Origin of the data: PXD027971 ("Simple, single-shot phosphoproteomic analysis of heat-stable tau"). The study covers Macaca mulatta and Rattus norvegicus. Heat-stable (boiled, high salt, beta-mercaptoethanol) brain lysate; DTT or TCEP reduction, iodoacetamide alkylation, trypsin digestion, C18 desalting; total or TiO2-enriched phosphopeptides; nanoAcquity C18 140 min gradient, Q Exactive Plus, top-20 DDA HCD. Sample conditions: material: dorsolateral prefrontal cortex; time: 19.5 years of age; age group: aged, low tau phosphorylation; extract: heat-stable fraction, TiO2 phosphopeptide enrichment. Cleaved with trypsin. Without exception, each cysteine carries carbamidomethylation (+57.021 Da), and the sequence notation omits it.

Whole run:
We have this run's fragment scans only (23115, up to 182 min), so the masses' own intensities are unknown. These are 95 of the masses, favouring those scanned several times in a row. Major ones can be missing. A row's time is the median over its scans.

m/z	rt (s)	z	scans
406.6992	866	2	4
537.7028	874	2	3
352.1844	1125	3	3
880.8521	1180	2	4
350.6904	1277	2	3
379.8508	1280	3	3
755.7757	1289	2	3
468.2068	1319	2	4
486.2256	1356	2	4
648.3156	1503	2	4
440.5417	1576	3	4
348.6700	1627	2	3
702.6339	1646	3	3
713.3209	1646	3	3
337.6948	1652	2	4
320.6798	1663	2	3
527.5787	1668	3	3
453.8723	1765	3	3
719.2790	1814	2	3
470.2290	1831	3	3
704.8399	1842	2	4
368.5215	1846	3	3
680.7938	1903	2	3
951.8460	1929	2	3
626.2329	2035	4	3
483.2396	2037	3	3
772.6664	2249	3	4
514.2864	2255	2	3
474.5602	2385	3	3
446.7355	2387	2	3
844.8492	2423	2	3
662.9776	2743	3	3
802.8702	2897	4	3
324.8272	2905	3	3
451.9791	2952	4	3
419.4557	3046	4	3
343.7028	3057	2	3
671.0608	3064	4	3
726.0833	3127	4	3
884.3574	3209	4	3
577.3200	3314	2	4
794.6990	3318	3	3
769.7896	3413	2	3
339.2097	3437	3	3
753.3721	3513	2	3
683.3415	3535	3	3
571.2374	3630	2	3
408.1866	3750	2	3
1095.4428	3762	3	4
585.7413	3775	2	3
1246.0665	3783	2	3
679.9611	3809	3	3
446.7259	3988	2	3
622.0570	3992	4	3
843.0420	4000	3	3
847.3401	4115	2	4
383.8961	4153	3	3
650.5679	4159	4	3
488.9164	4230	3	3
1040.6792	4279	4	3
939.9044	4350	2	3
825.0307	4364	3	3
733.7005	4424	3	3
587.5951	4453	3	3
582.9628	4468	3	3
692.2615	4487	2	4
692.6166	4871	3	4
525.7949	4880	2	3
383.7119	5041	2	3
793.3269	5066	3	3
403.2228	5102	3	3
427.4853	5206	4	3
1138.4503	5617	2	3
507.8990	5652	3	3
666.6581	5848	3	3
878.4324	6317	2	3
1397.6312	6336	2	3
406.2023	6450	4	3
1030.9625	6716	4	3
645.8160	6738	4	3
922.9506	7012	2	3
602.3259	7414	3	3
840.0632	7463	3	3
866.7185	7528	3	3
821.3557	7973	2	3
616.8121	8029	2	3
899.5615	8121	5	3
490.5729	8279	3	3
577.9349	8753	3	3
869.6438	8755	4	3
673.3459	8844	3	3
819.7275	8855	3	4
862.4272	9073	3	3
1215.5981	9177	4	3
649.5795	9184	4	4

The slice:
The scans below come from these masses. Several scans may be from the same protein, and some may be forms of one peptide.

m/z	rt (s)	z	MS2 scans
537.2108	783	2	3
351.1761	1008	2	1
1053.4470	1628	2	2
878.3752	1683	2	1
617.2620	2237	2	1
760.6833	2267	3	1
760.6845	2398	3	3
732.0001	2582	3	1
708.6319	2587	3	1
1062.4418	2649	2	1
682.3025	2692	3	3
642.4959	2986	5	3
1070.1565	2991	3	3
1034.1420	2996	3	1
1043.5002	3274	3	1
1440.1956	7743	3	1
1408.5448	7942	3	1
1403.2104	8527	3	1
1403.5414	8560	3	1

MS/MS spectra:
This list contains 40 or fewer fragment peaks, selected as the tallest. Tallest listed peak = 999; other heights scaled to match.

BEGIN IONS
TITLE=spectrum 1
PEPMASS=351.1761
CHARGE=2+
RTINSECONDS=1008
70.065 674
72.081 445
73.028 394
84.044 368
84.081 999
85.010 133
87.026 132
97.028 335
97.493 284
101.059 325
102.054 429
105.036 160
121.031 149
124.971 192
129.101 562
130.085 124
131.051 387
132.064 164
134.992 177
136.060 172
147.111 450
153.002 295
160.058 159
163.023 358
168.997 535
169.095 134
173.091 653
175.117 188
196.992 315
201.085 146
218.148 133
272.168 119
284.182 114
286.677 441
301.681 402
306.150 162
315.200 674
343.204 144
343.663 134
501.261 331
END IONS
Potential peptides: {"AEDAPAK": "95%"}
Annotation:
70.065,imm P
84.044,imm E-H2O
84.081,imm K-NH3
102.054,imm E
129.101,y1-H2O
130.085,y1-NH3
147.111,y1
173.091,a2
201.085,b2
218.148,y2
315.200,y3
501.261,y5

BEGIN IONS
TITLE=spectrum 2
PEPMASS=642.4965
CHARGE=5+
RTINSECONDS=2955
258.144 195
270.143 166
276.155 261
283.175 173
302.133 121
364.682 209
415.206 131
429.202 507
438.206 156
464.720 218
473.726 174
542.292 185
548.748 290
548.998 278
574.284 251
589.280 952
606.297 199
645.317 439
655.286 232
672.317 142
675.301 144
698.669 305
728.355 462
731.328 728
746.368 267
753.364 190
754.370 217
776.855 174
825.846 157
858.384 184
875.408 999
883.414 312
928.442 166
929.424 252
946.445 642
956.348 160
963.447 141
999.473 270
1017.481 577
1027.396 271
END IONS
Potential peptides: {"KGEGTTATEAAPATGSKPDEPGKAGET[Phospho]PSEEK": "90%"}
Annotation:
258.144,y2-H2O
270.143,int PAT
276.155,y2
283.175,int PGK
302.133,int ATE
364.682,b8-H2O 2+
429.202,b9-H2O 2+
438.206,b9 2+
464.720,b10-H2O 2+
473.726,b10 2+
542.292,int PATGSK
574.284,b6
589.280,y5
606.297,y12-H3PO4 2+
645.317,b7
655.286,y12 2+
672.317,b15 2+
675.301,y19 3+
728.355,b8-H2O
731.328,y21 3+
746.368,b8
776.855,y15-H3PO4 2+
825.846,y15 2+
858.384,b9-NH3
875.408,b9
928.442,b10-H2O
929.424,b10-NH3
946.445,b10
963.447,y19-H3PO4 2+
999.473,b11-H2O
1017.481,b11
1027.396,y9

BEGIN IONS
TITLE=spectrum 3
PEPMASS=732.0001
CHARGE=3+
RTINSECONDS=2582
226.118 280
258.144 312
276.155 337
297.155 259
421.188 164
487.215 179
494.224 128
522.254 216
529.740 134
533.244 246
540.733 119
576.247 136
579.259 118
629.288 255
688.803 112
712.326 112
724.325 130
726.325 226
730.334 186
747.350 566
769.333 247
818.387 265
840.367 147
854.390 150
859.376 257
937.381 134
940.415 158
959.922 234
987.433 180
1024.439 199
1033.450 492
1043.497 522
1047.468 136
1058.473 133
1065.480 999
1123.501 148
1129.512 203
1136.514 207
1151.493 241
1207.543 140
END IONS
Potential peptides: none found

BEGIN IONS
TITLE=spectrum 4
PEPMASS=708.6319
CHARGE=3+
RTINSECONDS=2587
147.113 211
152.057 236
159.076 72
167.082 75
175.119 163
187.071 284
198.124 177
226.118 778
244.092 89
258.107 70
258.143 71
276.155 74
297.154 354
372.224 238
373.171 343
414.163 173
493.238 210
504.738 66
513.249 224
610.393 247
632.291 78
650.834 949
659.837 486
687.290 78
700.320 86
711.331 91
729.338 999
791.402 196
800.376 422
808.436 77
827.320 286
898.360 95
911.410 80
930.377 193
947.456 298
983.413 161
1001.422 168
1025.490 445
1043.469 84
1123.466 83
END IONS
Potential peptides: {"GEGDAATEQAAPQAPAS[Phospho]SEEK": "45%", "GEGDAATEQAAPQAPASS[Phospho]EEK": "40%"}
Same sequence; the site is what is uncertain.
Annotation, assuming the first:
147.113,y1
159.076,a2
187.071,b2
198.124,int PQ-CO
226.118,int PQ
244.092,b3
258.107,int EQ
258.143,y2-H2O
276.155,y2
297.154,int APQ
373.171,int AATE
414.163,y7 2+
513.249,y10-H3PO4 2+
632.291,y6-H3PO4
729.338,y7-H3PO4
800.376,y8-H3PO4
827.320,y7
898.360,y8
930.377,b10
983.413,b11-H2O
1001.422,b11
1025.490,y10-H3PO4
1123.466,y10

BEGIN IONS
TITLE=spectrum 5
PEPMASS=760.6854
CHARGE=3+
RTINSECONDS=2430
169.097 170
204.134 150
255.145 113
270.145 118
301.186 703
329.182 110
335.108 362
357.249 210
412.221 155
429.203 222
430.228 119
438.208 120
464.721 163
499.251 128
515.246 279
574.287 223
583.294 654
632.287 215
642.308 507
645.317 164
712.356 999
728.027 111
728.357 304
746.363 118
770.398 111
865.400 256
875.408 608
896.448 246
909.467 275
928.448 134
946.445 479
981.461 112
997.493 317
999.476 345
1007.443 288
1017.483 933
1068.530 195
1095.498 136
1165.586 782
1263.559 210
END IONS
Relative to scan 2, the neutral mass is about 928.41 Da lighter. Shared peaks include scan 2's b6, b7, b8, b9, b9 2+, b10 and b11.
Potential peptides: {"KGEGTTATEAAPATGS[Phospho]KPDEPGK": "90%", "KGEGTTATEAAPAT[Phospho]GSKPDEPGK": "5%"}
Same sequence; the site is what is uncertain.
Annotation, assuming the first:
169.097,b2-NH3
204.134,y2
270.145,int PAT
301.186,y3
412.221,y4-H2O
429.203,b9-H2O 2+
430.228,y4
438.208,b9 2+
464.721,b10-H2O 2+
499.251,y10-H3PO4 2+
574.287,b6
583.294,y12-H3PO4 2+
632.287,y12 2+
642.308,y6
645.317,b7
728.027,p-H3PO4 3+
728.357,b8-H2O
746.363,b8
770.398,y7
875.408,b9
896.448,y9-H3PO4
946.445,b10
997.493,y10-H3PO4
999.476,b11-H2O
1017.483,b11
1068.530,y11-H3PO4
1165.586,y12-H3PO4
1263.559,y12

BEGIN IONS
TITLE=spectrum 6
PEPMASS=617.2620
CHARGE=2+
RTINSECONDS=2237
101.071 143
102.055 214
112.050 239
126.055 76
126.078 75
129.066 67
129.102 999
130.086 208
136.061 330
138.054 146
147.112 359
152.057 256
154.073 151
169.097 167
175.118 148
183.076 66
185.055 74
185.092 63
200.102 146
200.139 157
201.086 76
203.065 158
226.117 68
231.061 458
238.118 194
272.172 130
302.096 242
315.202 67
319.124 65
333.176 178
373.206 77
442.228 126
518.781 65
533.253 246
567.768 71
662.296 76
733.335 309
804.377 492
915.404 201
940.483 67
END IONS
Potential peptides: {"DDAQAAEAEAN[Deamidated]K": "98%"}
Annotation:
101.071,imm Q
102.055,imm E
129.102,y1-H2O
130.086,y1-NH3
147.112,y1
203.065,a2
231.061,b2
302.096,b3
333.176,y3
533.253,y5
662.296,y6
733.335,y7
804.377,y8
915.404,y9-NH3

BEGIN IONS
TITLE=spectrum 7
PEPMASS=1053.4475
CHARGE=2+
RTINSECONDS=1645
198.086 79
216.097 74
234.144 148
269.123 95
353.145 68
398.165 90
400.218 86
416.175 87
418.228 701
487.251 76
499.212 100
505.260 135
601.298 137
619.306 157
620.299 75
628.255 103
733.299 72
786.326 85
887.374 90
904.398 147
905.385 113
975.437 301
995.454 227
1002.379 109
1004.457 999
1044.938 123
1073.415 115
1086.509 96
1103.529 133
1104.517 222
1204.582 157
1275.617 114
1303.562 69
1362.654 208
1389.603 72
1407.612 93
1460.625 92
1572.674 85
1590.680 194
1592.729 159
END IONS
Potential peptides: {"AGSAETESATKASTDNS[Phospho]PSSK": "85%", "AGSAETESATKAST[Phospho]DNSPSSK": "10%"}
Same sequence; the site is what is uncertain.
Annotation, assuming the first:
198.086,b3-H2O
216.097,b3
234.144,y2
269.123,b4-H2O
398.165,b5-H2O
400.218,y4-H2O
416.175,b5
418.228,y4
487.251,y5-H3PO4
499.212,b6-H2O
601.298,y6-H3PO4
628.255,b7-H2O
733.299,b8
786.326,b9-H2O
887.374,b10-H2O
904.398,y9-H3PO4
905.385,b10
975.437,y10-H3PO4
1002.379,y9
1004.457,p-H3PO4 2+
1044.938,p-NH3 2+
1073.415,y10
1086.509,b12-H2O
1103.529,y11-H3PO4
1104.517,b12
1204.582,y12-H3PO4
1275.617,y13-H3PO4
1362.654,y14-H3PO4
1389.603,b15-H2O
1407.612,b15
1460.625,y14
1590.680,b17-H3PO4
1592.729,y16-H3PO4

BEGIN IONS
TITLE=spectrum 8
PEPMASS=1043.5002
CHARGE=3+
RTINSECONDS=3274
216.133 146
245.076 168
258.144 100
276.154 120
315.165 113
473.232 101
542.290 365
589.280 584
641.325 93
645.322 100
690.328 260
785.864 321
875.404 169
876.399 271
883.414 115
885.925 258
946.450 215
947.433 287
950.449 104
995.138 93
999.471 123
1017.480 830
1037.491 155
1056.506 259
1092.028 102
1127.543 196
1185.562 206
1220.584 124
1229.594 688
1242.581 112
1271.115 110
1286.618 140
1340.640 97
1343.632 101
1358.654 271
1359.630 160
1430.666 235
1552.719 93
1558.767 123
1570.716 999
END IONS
Compared with scan 2, this peptide measures about 79.97 Da lighter. Shared peaks include that scan's b7, b9, b10, b11, y2 and y5. Shifted by that mass, divided by the ion's charge: scan 2's y9 to 947.433, y15 2+ to 785.864.
Potential peptides: {"KGEGTTATEAAPATGSKPDEPGKAGETPSEEK": "99%"}
Annotation:
216.133,int SK
245.076,int DE
258.144,y2-H2O
276.154,y2
315.165,b3
473.232,b5
542.290,int PATGSK
589.280,y5
645.322,b7
690.328,y6
785.864,y15 2+
875.404,b9
876.399,y8
885.925,b19 2+
946.450,b10
947.433,y9
950.449,b20 2+
999.471,b11-H2O
1017.480,b11
1037.491,p-H2O 3+
1056.506,y21 2+
1092.028,y22 2+
1127.543,y23 2+
1185.562,b13
1229.594,y12
1242.581,y25 2+
1286.618,b14
1340.640,y13-H2O
1343.632,b15
1358.654,y13
1430.666,b16
1552.719,y15-H2O
1558.767,b17
1570.716,y15

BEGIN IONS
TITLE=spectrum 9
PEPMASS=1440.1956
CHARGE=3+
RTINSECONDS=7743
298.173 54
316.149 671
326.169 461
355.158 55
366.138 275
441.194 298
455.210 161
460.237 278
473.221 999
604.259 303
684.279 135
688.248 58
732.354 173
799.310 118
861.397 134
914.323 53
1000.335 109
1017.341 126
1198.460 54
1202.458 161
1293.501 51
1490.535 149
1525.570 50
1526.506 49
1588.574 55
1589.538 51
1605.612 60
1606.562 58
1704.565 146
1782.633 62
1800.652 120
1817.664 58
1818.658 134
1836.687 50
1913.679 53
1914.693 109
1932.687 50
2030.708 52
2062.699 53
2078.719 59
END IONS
Potential peptides: {"FSEM[Oxidation]MNNM[Oxidation]GGDEDVDLPEVDGADDDS[Phospho]QDSDDEKMPDLE": "30%", "FSEM[Oxidation]M[Oxidation]NNMGGDEDVDLPEVDGADDDS[Phospho]QDSDDEKMPDLE": "30%", "FSEMM[Oxidation]NNM[Oxidation]GGDEDVDLPEVDGADDDS[Phospho]QDSDDEKMPDLE": "30%", "another sequence or form": "10%"}
Same sequence; the site is what is uncertain.
Annotation, assuming the first:
326.169,int DLP
441.194,int PEVD
455.210,y4-H2O
473.221,y4
604.259,y5
732.354,y6
861.397,y7
1017.341,b8
1202.458,y22-H3PO4 2+
1293.501,y11
1588.574,y13
1589.538,b14
1605.612,y14-H3PO4
1704.565,b15
1800.652,b16-NH3
1817.664,b16
1914.693,b17
2078.719,y19-H3PO4

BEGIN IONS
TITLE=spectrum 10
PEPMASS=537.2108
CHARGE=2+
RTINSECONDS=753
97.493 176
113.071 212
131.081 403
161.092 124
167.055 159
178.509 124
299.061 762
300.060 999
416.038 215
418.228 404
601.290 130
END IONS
Potential peptides: {"ASTDNS[Phospho]PSSK": "50%", "another sequence or form": "50%"}
Annotation:
131.081,a2
418.228,y4
601.290,y6-H3PO4

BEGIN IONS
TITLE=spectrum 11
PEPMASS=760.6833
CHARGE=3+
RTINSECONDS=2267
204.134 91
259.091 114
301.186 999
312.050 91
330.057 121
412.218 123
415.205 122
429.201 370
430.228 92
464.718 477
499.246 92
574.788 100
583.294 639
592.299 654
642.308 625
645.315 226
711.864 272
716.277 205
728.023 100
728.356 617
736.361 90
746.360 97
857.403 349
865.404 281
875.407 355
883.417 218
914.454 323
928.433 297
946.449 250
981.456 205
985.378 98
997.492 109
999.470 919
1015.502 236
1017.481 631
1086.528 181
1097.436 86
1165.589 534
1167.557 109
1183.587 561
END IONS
Same precursor as scan 5, but 3 min earlier. A modification may sit on another residue here, which would move the fragments between the two sites. Shared peaks include scan 5's b7, y2, y3, y4 and y6.
Potential peptides: {"KGEGTTAT[Phospho]EAAPATGSKPDEPGK": "65%", "KGEGTTATEAAPAT[Phospho]GSKPDEPGK": "20%"}
Same sequence; the site is what is uncertain.
Annotation, assuming the first:
204.134,y2
301.186,y3
412.218,y4-H2O
429.201,b9-H3PO4 2+
430.228,y4
464.718,b10-H3PO4 2+
499.246,y10-H2O 2+
583.294,y12-H2O 2+
592.299,y12 2+
642.308,y6
645.315,b7
728.023,p-H3PO4 3+
728.356,b8-H3PO4
857.403,b9-H3PO4
914.454,y9
928.433,b10-H3PO4
997.492,y10-H2O
999.470,b11-H3PO4
1015.502,y10
1086.528,y11
1097.436,b11
1165.589,y12-H2O
1167.557,b13-H3PO4
1183.587,y12

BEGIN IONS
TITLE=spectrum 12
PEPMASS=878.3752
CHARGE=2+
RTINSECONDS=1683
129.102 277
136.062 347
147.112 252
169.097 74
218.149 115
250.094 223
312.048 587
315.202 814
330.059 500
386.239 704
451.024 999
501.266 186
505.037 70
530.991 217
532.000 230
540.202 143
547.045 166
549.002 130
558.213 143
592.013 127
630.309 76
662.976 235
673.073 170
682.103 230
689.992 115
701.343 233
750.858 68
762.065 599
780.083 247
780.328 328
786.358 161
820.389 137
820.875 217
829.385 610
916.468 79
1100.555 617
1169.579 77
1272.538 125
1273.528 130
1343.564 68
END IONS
Compared with scan 1, this peptide measures about 1054.40 Da heavier. Recurring here: scan 1's y1, y2, y3 and y5.
Potential peptides: {"ASTDNS[Phospho]PSSKAEDAPAK": "85%", "AS[Phospho]TDNSPSSKAEDAPAK": "5%", "AST[Phospho]DNSPSSKAEDAPAK": "5%"}
Same sequence; the site is what is uncertain.
Annotation, assuming the first:
129.102,y1-H2O
147.112,y1
218.149,y2
315.202,y3
386.239,y4
501.266,y5
558.213,b6-H3PO4
630.309,y6
701.343,y7
829.385,p-H3PO4 2+
916.468,y9
1100.555,y11
1169.579,y12-H3PO4
1272.538,b13-H3PO4
1343.564,b14-H3PO4

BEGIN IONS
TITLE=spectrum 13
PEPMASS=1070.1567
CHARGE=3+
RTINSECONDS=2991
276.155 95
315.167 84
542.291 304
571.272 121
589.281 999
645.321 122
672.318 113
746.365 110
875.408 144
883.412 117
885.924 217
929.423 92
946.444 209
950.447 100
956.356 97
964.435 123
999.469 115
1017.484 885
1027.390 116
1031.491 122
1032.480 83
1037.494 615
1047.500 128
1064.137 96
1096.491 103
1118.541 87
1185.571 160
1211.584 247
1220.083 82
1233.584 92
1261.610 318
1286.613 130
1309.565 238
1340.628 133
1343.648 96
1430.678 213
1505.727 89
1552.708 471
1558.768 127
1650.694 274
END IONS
The same neutral mass as scan 2, at another charge. The peaks in common include that scan's b8, b9, b10, b11, b15 2+, y2, y5 and y9.
Potential peptides: {"KGEGTTATEAAPATGSKPDEPGKAGET[Phospho]PSEEK": "98%"}
Annotation:
276.155,y2
315.167,b3
542.291,int PATGSK
571.272,y5-H2O
589.281,y5
645.321,b7
672.318,b15 2+
746.365,b8
875.408,b9
885.924,b19 2+
929.423,b10-NH3
946.444,b10
950.447,b20 2+
956.356,y8
999.469,b11-H2O
1017.484,b11
1027.390,y9
1037.494,p-H3PO4 3+
1047.500,y21-H3PO4 2+
1064.137,p-H2O 3+
1096.491,y21 2+
1118.541,b24-NH3 2+
1185.571,b13
1211.584,y12-H3PO4
1220.083,b26 2+
1233.584,y25-H3PO4 2+
1261.610,b27-H3PO4 2+
1286.613,b14
1309.565,y12
1340.628,y13-H3PO4
1343.648,b15
1430.678,b16
1552.708,y15-H3PO4
1558.768,b17
1650.694,y15

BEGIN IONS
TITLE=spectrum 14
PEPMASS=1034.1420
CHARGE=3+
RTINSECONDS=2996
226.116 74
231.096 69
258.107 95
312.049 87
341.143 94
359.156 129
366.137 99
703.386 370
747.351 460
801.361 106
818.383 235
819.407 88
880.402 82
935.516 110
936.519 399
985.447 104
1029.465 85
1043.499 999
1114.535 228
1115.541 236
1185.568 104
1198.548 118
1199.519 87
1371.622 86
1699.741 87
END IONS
Potential peptides: {"AGETPSEEKKGEGDAATEQAAPQAPASSEEK": "60%", "another sequence or form": "40%"}
Annotation:
226.116,int PQ
231.096,int ET
258.107,b3
341.143,b4-H2O
359.156,b4
747.351,y7
801.361,y8-NH3
818.383,y8
985.447,b20-NH3 2+
1029.465,b21 2+
1043.499,y10
1114.535,b11
1115.541,b11 13C
1185.568,y12
1371.622,y27 2+

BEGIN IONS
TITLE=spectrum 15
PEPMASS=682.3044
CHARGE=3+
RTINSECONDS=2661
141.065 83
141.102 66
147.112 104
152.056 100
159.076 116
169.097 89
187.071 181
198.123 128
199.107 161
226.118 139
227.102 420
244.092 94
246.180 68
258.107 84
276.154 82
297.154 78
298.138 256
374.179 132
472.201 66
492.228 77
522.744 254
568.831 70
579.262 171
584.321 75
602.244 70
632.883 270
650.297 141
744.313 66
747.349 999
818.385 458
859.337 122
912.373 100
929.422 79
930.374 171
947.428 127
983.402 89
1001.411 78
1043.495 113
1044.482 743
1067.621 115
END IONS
Potential peptides: {"GEGDAATEQAAPQ[Deamidated]APASSEEK": "99%"}
Annotation:
141.102,int AP-CO
147.112,y1
159.076,a2
169.097,int AP
187.071,b2
199.107,int PQ[Deamidated]-CO
227.102,int PQ[Deamidated]
244.092,b3
258.107,int EQ
276.154,y2
298.138,int APQ[Deamidated]
374.179,y7 2+
472.201,int PASSE
492.228,y4
522.744,y10 2+
579.262,y5
602.244,b7
650.297,y6
747.349,y7
818.385,y8
859.337,b9
912.373,b10-H2O
929.422,y9-H2O
930.374,b10
947.428,y9
983.402,b11-H2O
1001.411,b11
1044.482,y10

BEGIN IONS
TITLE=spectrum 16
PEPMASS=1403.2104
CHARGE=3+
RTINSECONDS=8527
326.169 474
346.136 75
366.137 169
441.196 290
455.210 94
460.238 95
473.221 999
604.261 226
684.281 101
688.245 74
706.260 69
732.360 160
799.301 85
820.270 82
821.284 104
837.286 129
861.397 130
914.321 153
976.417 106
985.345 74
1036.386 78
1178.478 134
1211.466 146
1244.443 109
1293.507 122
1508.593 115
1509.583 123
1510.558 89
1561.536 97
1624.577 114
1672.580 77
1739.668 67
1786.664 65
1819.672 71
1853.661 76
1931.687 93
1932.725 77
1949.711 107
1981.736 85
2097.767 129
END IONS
Potential peptides: {"FSEMMNNMGGDEDVDLPEVDGADDDSQDSDDEKMPDLE at M+1": "90%"}
Annotation:
326.169,int DLP
346.136,b3-H2O
441.196,int PEVD
455.210,y4-H2O
473.221,y4
604.261,y5
732.360,y6
837.286,b7-NH3
861.397,y7
976.417,y8
985.345,b8
1178.478,y10
1211.466,y22 2+
1293.507,y11
1508.593,y13
1672.580,b15
1853.661,y16
1981.736,y18

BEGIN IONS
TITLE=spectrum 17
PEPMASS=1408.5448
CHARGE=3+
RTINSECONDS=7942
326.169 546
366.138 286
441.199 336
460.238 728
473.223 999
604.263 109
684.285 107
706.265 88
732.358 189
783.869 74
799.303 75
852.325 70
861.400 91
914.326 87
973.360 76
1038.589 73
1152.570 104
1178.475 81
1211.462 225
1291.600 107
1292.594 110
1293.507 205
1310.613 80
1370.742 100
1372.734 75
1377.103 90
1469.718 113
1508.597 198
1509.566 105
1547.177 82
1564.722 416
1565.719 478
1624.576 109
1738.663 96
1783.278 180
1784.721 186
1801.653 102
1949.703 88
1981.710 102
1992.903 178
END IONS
Potential peptides: {"FSEMM[Oxidation]NNMGGDEDVDLPEVDGADDDSQDSDDEKMPDLE at M+1": "30%", "FSEM[Oxidation]MNNMGGDEDVDLPEVDGADDDSQDSDDEKMPDLE at M+1": "30%", "FSEMMNNM[Oxidation]GGDEDVDLPEVDGADDDSQDSDDEKMPDLE at M+1": "25%", "another sequence or form": "15%"}
Same sequence; the site is what is uncertain.
Annotation, assuming the first:
326.169,int DLP
441.199,int PEVD
473.223,y4
604.263,y5
732.358,y6
861.400,y7
1178.475,y10
1211.462,y22 2+
1293.507,y11
1508.597,y13
1624.576,b15-CH4SO
1738.663,y15
1801.653,b16
1981.710,y18

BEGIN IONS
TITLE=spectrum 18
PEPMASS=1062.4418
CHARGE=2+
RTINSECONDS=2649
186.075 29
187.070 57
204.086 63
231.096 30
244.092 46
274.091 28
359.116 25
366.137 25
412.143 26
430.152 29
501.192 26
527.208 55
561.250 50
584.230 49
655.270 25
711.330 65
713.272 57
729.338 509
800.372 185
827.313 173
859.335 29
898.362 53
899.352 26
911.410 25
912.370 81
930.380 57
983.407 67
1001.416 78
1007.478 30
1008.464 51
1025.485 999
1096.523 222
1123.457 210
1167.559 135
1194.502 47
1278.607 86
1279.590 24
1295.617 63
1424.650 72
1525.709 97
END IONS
Relative to scan 15, the neutral mass is about 78.98 Da heavier. Recurring here: that scan's b2, b3, b9, b10 and b11. Shifted by that mass: scan 15's y10 to 1123.457.
Potential peptides: {"GEGDAATEQAAPQAPASS[Phospho]EEK": "55%", "GEGDAATEQAAPQAPAS[Phospho]SEEK": "45%"}
Same sequence; the site is what is uncertain.
Annotation, assuming the first:
187.070,b2
231.096,int TE
244.092,b3
359.116,b4
412.143,b5-H2O
430.152,b5
501.192,b6
561.250,y5-H3PO4
584.230,b7-H2O
713.272,b8-H2O
729.338,y7-H3PO4
800.372,y8-H3PO4
827.313,y7
859.335,b9
898.362,y8
912.370,b10-H2O
930.380,b10
983.407,b11-H2O
1001.416,b11
1025.485,y10-H3PO4
1096.523,y11-H3PO4
1123.457,y10
1167.559,y12-H3PO4
1194.502,y11
1295.617,y13-H3PO4
1424.650,y14-H3PO4
1525.709,y15-H3PO4

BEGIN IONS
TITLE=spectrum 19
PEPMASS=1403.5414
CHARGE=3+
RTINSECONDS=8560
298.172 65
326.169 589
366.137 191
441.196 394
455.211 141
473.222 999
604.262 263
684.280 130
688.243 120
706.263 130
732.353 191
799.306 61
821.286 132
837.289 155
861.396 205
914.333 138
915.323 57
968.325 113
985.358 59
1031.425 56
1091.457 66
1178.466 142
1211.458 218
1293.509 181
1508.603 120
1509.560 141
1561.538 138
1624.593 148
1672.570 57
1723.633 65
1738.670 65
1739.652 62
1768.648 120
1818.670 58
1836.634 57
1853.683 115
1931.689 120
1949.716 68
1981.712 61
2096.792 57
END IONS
Potential peptides: {"FSEMMNNMGGDEDVDLPEVDGADDDSQDSDDEKMPDLE at M+2": "90%"}
Annotation:
326.169,int DLP
441.196,int PEVD
455.211,y4-H2O
473.222,y4
604.262,y5
732.353,y6
837.289,b7-NH3
861.396,y7
968.325,b8-NH3
985.358,b8
1091.457,y9
1178.466,y10
1211.458,y22 2+
1293.509,y11
1508.603,y13
1672.570,b15
1738.670,y15
1768.648,b16-NH3
1836.634,y16-NH3
1853.683,y16
1981.712,y18
2096.792,y19

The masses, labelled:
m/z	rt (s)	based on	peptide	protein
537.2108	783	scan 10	ASTDNS[Phospho]PSSK (uncertain)	Neuromodulin (G7MKD0), if the peptide is right
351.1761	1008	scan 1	AEDAPAK	Neuromodulin (G7MKD0)
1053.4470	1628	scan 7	AGSAETESATKASTDNS[Phospho]PSSK (site uncertain)	Neuromodulin (G7MKD0)
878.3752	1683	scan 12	ASTDNS[Phospho]PSSKAEDAPAK (site uncertain)	Neuromodulin (G7MKD0)
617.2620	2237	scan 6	DDAQAAEAEAN[Deamidated]K	Neuromodulin (G7MKD0)
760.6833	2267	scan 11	KGEGTTAT[Phospho]EAAPATGSKPDEPGK (site uncertain)	Neuromodulin (G7MKD0)
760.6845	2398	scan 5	KGEGTTATEAAPATGS[Phospho]KPDEPGK (site uncertain)	Neuromodulin (G7MKD0)
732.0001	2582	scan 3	unknown	-
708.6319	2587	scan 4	GEGDAATEQAAPQAPAS[Phospho]SEEK (site uncertain)	Neuromodulin (G7MKD0)
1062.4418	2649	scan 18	GEGDAATEQAAPQAPASS[Phospho]EEK (site uncertain)	Neuromodulin (G7MKD0)
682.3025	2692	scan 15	GEGDAATEQAAPQ[Deamidated]APASSEEK	Neuromodulin (G7MKD0)
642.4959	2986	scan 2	KGEGTTATEAAPATGSKPDEPGKAGET[Phospho]PSEEK	Neuromodulin (G7MKD0)
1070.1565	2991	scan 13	KGEGTTATEAAPATGSKPDEPGKAGET[Phospho]PSEEK	Neuromodulin (G7MKD0)
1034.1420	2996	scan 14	AGETPSEEKKGEGDAATEQAAPQAPASSEEK (uncertain)	Neuromodulin (G7MKD0), if the peptide is right
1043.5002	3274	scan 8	KGEGTTATEAAPATGSKPDEPGKAGETPSEEK	Neuromodulin (G7MKD0)
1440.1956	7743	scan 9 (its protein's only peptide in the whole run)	FSEM[Oxidation]MNNM[Oxidation]GGDEDVDLPEVDGADDDS[Phospho]QDSDDEKMPDLE (site uncertain)	PTGES3 (rests on one peptide)
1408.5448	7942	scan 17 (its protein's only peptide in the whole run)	FSEMM[Oxidation]NNMGGDEDVDLPEVDGADDDSQDSDDEKMPDLE at M+1 (site uncertain)	PTGES3 (rests on one peptide)
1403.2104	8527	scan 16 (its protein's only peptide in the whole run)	FSEMMNNMGGDEDVDLPEVDGADDDSQDSDDEKMPDLE at M+1	PTGES3 (rests on one peptide)
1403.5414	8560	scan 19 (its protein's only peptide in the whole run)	FSEMMNNMGGDEDVDLPEVDGADDDSQDSDDEKMPDLE at M+2	PTGES3 (rests on one peptide)

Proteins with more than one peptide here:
- Scans 1, 2, 4, 5, 6, 7, 8, 11, 12, 13, 15 and 18: 7 peptides of Neuromodulin (EGK_11312, G7MKD0). These scans cover residues 94-105, 118-149 and 151-199 of its 275 residues. Scans 10 and 14 may belong here too.